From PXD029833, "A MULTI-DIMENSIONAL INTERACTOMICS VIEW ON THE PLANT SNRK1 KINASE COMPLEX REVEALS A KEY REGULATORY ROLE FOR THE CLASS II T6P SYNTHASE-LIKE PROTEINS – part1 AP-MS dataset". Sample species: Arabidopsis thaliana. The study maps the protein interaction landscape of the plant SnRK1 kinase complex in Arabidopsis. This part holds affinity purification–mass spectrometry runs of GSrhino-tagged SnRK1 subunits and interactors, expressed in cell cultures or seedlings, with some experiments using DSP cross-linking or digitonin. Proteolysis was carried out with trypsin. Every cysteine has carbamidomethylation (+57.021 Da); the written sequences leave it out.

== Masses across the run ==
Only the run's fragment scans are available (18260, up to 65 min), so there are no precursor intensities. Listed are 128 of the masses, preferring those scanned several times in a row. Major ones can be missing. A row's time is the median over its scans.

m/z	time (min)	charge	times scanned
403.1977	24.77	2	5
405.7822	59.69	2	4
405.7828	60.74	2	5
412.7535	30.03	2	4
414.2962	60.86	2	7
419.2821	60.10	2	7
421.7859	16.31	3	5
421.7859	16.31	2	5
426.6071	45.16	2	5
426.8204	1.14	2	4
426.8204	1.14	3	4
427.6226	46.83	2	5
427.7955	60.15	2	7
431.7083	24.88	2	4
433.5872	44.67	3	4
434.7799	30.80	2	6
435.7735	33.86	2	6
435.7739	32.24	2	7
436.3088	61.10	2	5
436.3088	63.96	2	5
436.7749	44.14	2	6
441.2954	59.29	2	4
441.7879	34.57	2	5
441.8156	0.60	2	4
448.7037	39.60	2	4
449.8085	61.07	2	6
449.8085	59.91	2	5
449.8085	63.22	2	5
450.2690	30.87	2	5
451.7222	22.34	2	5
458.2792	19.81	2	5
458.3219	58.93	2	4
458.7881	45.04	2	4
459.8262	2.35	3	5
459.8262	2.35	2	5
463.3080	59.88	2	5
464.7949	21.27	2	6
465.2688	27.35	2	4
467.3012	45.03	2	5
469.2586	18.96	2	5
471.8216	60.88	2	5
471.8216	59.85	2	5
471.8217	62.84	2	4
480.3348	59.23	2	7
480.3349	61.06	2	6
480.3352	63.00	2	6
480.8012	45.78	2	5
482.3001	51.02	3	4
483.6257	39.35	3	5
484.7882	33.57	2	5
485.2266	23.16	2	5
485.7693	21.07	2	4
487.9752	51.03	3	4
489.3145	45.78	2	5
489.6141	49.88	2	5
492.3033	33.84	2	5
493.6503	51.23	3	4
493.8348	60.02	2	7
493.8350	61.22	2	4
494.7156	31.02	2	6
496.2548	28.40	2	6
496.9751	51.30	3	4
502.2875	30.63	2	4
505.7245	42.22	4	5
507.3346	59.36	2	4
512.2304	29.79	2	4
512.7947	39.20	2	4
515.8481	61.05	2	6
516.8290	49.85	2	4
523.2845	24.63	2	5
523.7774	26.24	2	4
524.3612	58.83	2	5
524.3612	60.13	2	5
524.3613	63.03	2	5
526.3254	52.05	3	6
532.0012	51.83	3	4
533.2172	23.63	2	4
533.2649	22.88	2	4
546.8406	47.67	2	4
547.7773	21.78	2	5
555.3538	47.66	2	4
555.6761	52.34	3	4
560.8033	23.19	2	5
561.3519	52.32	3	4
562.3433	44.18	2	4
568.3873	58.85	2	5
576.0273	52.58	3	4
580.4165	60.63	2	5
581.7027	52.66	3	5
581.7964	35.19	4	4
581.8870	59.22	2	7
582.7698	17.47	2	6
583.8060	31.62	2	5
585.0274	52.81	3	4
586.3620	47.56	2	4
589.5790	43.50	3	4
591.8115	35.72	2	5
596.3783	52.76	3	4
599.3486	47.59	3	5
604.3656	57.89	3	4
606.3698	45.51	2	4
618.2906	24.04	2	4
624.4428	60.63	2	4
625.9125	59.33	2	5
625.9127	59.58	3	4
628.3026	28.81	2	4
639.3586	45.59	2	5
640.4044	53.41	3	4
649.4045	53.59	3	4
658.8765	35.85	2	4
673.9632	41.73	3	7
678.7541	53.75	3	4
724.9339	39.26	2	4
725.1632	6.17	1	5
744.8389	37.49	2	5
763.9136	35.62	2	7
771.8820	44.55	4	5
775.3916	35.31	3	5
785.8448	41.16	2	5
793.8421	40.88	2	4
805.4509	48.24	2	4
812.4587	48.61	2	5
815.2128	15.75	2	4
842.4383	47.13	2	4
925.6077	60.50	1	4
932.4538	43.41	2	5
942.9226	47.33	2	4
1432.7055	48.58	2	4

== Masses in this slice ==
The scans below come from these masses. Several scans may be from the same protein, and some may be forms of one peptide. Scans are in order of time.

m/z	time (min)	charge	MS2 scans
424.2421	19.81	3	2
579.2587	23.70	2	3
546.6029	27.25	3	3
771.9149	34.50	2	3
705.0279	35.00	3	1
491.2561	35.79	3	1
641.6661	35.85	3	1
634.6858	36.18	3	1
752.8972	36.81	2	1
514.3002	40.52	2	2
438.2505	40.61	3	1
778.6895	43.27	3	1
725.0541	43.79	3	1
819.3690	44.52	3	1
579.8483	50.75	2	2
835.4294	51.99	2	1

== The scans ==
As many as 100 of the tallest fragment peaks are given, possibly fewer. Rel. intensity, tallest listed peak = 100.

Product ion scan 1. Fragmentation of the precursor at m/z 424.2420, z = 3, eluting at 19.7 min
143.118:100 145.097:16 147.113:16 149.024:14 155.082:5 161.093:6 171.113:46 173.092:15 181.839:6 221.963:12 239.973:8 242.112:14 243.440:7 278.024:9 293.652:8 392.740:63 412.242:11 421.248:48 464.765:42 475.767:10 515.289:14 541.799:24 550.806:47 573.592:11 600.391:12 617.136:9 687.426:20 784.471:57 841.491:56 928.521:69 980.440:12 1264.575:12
Candidate: AVATSGPSSRPLK
Estimated confidence: 99%
Other contenders: nothing close
From: Low temperature viability protein (C24_LOCUS15236, A0A5S9XJE9)
Peak labels: 143.118 is a2, 145.097 is int. AT-CO, 147.113 is y1, 155.082 is int. GP, 171.113 is b2, 173.092 is int. AT, 242.112 is int. SGP, 392.740 is y7²⁺, 412.242 is y8-H2O²⁺, 421.248 is y8²⁺, 464.765 is y9²⁺, 515.289 is y10²⁺, 541.799 is y11-H2O²⁺, 550.806 is y11²⁺, 600.391 is y5, 687.426 is y6, 784.471 is y7, 841.491 is y8, 928.521 is y9

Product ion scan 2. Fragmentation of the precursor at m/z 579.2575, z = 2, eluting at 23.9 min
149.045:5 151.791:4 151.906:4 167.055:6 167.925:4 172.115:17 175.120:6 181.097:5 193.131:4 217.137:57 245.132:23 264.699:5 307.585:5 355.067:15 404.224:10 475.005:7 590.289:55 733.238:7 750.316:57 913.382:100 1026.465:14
Candidate: MLYCGETQR
Estimated confidence: 99%
Other contenders: nothing close
From: Low temperature viability protein (C24_LOCUS15236, A0A5S9XJE9)
Peak labels: 175.120 is y1, 217.137 is a2, 245.132 is b2, 404.224 is y3, 590.289 is y5, 750.316 is y6, 913.382 is y7, 1026.465 is y8

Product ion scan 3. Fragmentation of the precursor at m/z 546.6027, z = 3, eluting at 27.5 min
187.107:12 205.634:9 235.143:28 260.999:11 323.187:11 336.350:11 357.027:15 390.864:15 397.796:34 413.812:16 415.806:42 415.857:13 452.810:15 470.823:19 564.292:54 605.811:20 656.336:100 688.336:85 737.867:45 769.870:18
Candidate: no peptide assigned

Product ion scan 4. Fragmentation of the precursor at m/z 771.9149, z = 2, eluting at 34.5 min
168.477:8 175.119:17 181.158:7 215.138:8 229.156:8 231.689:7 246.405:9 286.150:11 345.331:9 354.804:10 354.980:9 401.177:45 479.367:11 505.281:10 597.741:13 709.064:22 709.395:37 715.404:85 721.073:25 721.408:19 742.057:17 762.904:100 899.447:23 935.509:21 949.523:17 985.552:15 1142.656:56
Candidate: REDGTLLNPAITSR
Estimated confidence: 90%
Other contenders: nothing close
From: Signal recognition particle 19 kDa protein (SRP19, Q943Z6)
Peak labels: 175.119 is y1, 215.138 is int. TL, 286.150 is b2, 401.177 is b3, 762.904 is precursor-H2O²⁺, 899.447 is b8, 1142.656 is y11

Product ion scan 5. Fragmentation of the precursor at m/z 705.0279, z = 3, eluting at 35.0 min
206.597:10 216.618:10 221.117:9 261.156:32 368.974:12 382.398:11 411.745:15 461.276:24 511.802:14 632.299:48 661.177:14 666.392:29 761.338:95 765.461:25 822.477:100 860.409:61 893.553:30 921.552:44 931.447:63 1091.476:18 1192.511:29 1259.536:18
Candidate: VIRPAEVGVTCAVENQEGGK
Estimated confidence: 99%
Other contenders: nothing close
From: GrpE protein homolog 1, mitochondrial (Mge1, Q9FLP3)
Peak labels: 261.156 is y3, 411.745 is b8²⁺, 461.276 is b9²⁺, 511.802 is b10²⁺, 632.299 is y6, 666.392 is b6, 761.338 is y7, 765.461 is b7, 822.477 is b8, 860.409 is y8, 893.553 is a9, 921.552 is b9, 931.447 is y9, 1091.476 is y10

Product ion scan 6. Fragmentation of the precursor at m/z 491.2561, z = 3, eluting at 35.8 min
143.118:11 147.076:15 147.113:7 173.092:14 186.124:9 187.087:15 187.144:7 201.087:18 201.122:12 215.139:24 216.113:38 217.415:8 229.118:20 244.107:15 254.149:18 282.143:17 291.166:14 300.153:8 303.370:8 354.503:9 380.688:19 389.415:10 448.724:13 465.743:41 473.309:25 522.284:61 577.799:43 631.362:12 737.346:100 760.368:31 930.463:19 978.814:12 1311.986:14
Candidate: EAVELGLHQGFGSK
Estimated confidence: 99%
Other contenders: nothing close
From: AT1G06500 protein (At1g06500, Q8VY54)
Peak labels: 147.113 is y1, 173.092 is a2, 201.087 is b2, 201.122 is int. VE-CO, 229.118 is int. VE, 282.143 is b3-H2O, 291.166 is y3, 300.153 is b3, 380.688 is y7²⁺, 465.743 is y9²⁺, 522.284 is y10²⁺, 577.799 is y11-H2O²⁺, 760.368 is y7, 930.463 is y9

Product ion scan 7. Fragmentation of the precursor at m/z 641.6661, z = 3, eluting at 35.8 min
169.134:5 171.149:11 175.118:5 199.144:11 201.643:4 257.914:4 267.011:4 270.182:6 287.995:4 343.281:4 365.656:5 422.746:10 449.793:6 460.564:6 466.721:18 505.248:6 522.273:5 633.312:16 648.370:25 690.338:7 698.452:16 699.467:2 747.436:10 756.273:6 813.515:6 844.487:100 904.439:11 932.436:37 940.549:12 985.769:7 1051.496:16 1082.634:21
Candidate: RSNFQGNQFPVTTTVAR
Estimated confidence: 99%
Other contenders: nothing close
From: Ribosome maturation factor (At4g10970, A0A384LC44)
Peak labels: 175.118 is y1, 422.746 is y8²⁺, 466.721 is b8²⁺, 505.248 is b4, 633.312 is b5, 648.370 is y6, 690.338 is b6, 747.436 is y7, 844.487 is y8, 904.439 is a8, 932.436 is b8

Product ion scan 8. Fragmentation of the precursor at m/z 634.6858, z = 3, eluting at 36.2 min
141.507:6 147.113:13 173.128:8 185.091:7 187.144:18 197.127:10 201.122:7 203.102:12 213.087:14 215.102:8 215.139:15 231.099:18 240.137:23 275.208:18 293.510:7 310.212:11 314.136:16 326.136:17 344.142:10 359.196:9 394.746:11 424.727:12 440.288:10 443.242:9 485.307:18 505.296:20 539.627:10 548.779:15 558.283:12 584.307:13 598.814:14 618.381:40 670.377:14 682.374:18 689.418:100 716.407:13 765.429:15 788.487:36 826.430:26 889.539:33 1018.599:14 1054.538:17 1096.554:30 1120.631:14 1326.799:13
Candidate: (+42.01)-ATEKPITTETVALTEKK
Estimated confidence: 99%
Other contenders: nothing close
From: Ribosome maturation factor (At4g10970, A0A384LC44)
Peak labels: 147.113 is y1, 173.128 is int. TV-CO, 185.091 is int. TT-H2O, 187.144 is int. IT-CO, 197.127 is int. IT-H2O, 201.122 is int. TV, 203.102 is int. TT, 213.087 is int. TE-H2O, 215.102 is b2, 215.139 is int. IT, 231.099 is int. TE, 275.208 is y2, 326.136 is b3-H2O, 344.142 is b3, 394.746 is y7²⁺, 440.288 is int. KPIT, 505.296 is y4, 548.779 is b10-H2O²⁺, 618.381 is y5, 682.374 is b6, 689.418 is y6, 788.487 is y7, 889.539 is y8, 1096.554 is b10-H2O

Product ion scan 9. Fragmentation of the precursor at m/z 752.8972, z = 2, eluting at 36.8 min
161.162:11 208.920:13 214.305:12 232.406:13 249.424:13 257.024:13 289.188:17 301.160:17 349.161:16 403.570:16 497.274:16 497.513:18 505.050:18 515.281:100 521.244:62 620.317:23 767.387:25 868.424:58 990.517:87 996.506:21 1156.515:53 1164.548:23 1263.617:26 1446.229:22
Candidate: KLVYEELDPEAAK
Estimated confidence: 90%
Other contenders: nothing close
From: Uncharacterized protein (Q9FMN9)
Peak labels: 289.188 is y3, 497.274 is y5-H2O, 515.281 is y5, 990.517 is b8, 1164.548 is y10, 1263.617 is y11

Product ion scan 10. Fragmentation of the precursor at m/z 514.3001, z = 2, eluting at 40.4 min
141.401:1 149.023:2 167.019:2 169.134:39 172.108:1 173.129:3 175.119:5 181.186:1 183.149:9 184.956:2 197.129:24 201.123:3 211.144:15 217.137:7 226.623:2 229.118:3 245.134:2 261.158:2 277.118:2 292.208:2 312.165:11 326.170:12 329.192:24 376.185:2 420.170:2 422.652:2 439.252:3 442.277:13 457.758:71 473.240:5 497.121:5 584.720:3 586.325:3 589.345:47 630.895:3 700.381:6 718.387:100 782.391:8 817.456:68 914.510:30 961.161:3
Candidate: IPVEFLPGR
Estimated confidence: 99%
Other contenders: nothing close
From: Low temperature viability protein (C24_LOCUS15236, A0A5S9XJE9)
Peak labels: 169.134 is int. PV-CO, 175.119 is y1, 183.149 is a2, 197.129 is int. PV, 201.123 is int. VE-CO, 211.144 is b2, 229.118 is int. VE, 261.158 is int. FL, 277.118 is int. EF, 312.165 is y3-NH3, 326.170 is int. PVE, 329.192 is y3, 376.185 is int. VEF, 439.252 is b4, 442.277 is y4, 457.758 is y8²⁺, 473.240 is int. PVEF, 586.325 is b5, 589.345 is y5, 700.381 is y6-H2O, 718.387 is y6, 817.456 is y7, 914.510 is y8

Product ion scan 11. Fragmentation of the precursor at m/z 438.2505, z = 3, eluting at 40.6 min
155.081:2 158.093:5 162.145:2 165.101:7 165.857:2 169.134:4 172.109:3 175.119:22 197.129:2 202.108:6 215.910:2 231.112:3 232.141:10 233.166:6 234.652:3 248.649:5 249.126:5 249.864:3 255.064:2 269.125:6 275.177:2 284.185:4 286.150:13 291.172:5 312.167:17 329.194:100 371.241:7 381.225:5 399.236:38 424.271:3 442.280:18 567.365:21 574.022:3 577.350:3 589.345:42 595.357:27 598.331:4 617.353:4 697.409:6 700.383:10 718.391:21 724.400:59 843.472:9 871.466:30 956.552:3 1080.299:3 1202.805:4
Against scan 10, the neutral mass is about 285.14 Da heavier. Shared peaks include scan 10's y1, y3, y4, y5 and y6. Shifted by that mass: that scan's b4 to 724.400 (b6 here), b5 to 871.466 (b7 here).
Candidate: ERIPVEFLPGR
Estimated confidence: 99%
Other contenders: nothing close
From: Low temperature viability protein (C24_LOCUS15236, A0A5S9XJE9)
Peak labels: 155.081 is int. PG, 158.093 is y1-NH3, 165.101 is y3²⁺, 169.134 is int. PV-CO, 175.119 is y1, 197.129 is int. PV, 232.141 is y2, 248.649 is b4²⁺, 269.125 is b2-NH3, 286.150 is b2, 312.167 is y3-NH3, 329.194 is y3, 371.241 is a3, 381.225 is b3-H2O, 399.236 is b3, 424.271 is y4-H2O, 442.280 is y4, 567.365 is a5, 577.350 is b5-H2O, 589.345 is y5, 595.357 is b5, 700.383 is y6-H2O, 718.391 is y6, 724.400 is b6, 843.472 is a7, 871.466 is b7

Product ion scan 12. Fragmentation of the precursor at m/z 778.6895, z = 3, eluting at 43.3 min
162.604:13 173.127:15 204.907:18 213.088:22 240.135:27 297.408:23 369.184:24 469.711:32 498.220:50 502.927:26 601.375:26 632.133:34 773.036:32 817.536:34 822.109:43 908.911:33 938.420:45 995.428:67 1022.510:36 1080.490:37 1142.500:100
Candidate: QKDNPDYAFLFGGEGHGYYR
Estimated confidence: 60%
Other contenders: nothing close
From: SUPPRESSOR-OF-WHITE-APRICOT/SURP RNA-binding domain containing protein 1 (SWAP1, O49570), if the peptide is right
Peak labels: 213.088 is int. PD, 240.135 is b2-NH3, 469.711 is y8²⁺, 498.220 is y9²⁺, 908.911 is b17-NH3²⁺, 938.420 is y8, 995.428 is y9, 1080.490 is b19²⁺, 1142.500 is y10

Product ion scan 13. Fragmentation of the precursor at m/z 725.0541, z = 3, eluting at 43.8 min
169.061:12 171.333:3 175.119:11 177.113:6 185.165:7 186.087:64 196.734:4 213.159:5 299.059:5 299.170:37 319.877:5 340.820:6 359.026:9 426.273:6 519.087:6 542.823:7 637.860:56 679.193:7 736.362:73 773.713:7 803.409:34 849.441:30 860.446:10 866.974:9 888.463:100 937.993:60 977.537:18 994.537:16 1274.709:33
Candidate: GQLVGLSEDPSIKIPVSYDR
Estimated confidence: 90%
Other contenders: nothing close
From: DNA-directed RNA polymerases IV and V subunit 4 (NRPD4, Q6DBA5)
Peak labels: 169.061 is b2-NH3, 175.119 is y1, 185.165 is int. LV-CO, 186.087 is b2, 213.159 is int. LV, 299.170 is b3, 426.273 is int. PSIK, 637.860 is y11²⁺, 736.362 is y6, 803.409 is y14²⁺, 849.441 is y7, 888.463 is y16²⁺, 937.993 is y17²⁺, 977.537 is y8, 994.537 is y18²⁺, 1274.709 is y11

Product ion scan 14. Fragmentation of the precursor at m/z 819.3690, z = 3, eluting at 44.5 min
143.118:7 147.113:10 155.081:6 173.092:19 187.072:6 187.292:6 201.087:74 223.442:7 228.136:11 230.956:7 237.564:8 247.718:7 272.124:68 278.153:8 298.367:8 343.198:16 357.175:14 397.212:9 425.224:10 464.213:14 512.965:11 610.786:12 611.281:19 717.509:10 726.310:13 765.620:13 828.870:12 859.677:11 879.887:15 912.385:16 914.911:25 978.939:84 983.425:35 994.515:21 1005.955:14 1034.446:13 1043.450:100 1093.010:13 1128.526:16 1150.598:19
Candidate: AEAVEGAATSDDDLKAWDADFMK
Estimated confidence: 99%
Other contenders: nothing close
From: SKP1-like protein 1A (SKP1A, Q39255)
Peak labels: 147.113 is y1, 173.092 is a2, 187.072 is int. EG, 201.087 is b2, 272.124 is b3, 278.153 is y2, 357.175 is int. AVEG, 425.224 is y3, 611.281 is y5, 726.310 is y6, 828.870 is y14²⁺, 912.385 is y7, 914.911 is y16²⁺, 978.939 is y18²⁺, 983.425 is y8, 1034.446 is y19-H2O²⁺, 1043.450 is y19²⁺, 1093.010 is y20²⁺, 1128.526 is y21²⁺

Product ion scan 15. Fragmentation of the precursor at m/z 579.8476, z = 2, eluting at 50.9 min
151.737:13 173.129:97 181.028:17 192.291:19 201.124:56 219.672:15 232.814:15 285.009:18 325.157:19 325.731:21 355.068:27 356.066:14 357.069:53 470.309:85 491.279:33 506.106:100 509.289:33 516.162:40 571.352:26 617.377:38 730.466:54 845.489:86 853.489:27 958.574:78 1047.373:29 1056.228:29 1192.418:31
Candidate: SLLDLFPVVR
Estimated confidence: 99%
Other contenders: nothing close
From: Uncharacterized protein (Q9FMN9)
Peak labels: 173.129 is a2, 201.124 is b2, 470.309 is y4, 617.377 is y5, 730.466 is y6, 845.489 is y7, 958.574 is y8

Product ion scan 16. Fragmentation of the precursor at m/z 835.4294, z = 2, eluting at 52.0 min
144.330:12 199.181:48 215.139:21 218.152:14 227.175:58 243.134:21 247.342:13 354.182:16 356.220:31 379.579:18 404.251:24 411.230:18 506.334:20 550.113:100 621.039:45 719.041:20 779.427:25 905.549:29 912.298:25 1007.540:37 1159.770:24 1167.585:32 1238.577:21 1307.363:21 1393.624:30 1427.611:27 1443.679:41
Candidate: LLEFCDLFDISVAK
Estimated confidence: 99%
Other contenders: nothing close
From: DEK domain-containing chromatin-associated protein 4 (DEK4, F4K4Y5)
Peak labels: 199.181 is a2, 218.152 is y2, 227.175 is b2, 356.220 is b3, 404.251 is y4, 779.427 is y7, 1007.540 is y9, 1167.585 is y10, 1443.679 is y12

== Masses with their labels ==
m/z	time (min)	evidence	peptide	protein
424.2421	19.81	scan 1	AVATSGPSSRPLK	Low temperature viability protein (A0A5S9XJE9)
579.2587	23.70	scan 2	MLYCGETQR	Low temperature viability protein (A0A5S9XJE9)
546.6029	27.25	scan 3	unknown	-
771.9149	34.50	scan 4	REDGTLLNPAITSR	SRP19
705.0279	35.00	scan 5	VIRPAEVGVTCAVENQEGGK	Mge1
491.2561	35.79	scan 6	EAVELGLHQGFGSK	AT1G06500 protein (Q8VY54)
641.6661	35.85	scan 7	RSNFQGNQFPVTTTVAR	Ribosome maturation factor (A0A384LC44)
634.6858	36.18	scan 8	(+42.01)-ATEKPITTETVALTEKK	Ribosome maturation factor (A0A384LC44)
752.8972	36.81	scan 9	KLVYEELDPEAAK	Uncharacterized protein (Q9FMN9)
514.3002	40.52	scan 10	IPVEFLPGR	Low temperature viability protein (A0A5S9XJE9)
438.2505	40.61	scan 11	ERIPVEFLPGR	Low temperature viability protein (A0A5S9XJE9)
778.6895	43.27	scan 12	QKDNPDYAFLFGGEGHGYYR (uncertain)	SWAP1, if the peptide is right
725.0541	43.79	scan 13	GQLVGLSEDPSIKIPVSYDR	NRPD4
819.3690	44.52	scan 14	AEAVEGAATSDDDLKAWDADFMK	SKP1A
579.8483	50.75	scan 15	SLLDLFPVVR	Uncharacterized protein (Q9FMN9)
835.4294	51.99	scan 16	LLEFCDLFDISVAK	DEK4

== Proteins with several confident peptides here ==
- Scans 1, 2, 10 and 11: 4 peptides of Low temperature viability protein (C24_LOCUS15236, A0A5S9XJE9). These scans cover residues 418-428, 481-489 and 493-505 of its 505 residues.
- Scans 7 and 8: 2 peptides of Ribosome maturation factor (At4g10970, A0A384LC44). These scans cover residues 2-18 and 81-97 of its 217 residues.
- Scans 9 and 15: 2 peptides of Uncharacterized protein (Q9FMN9). These scans cover residues 8-17 and 207-219 of its 225 residues.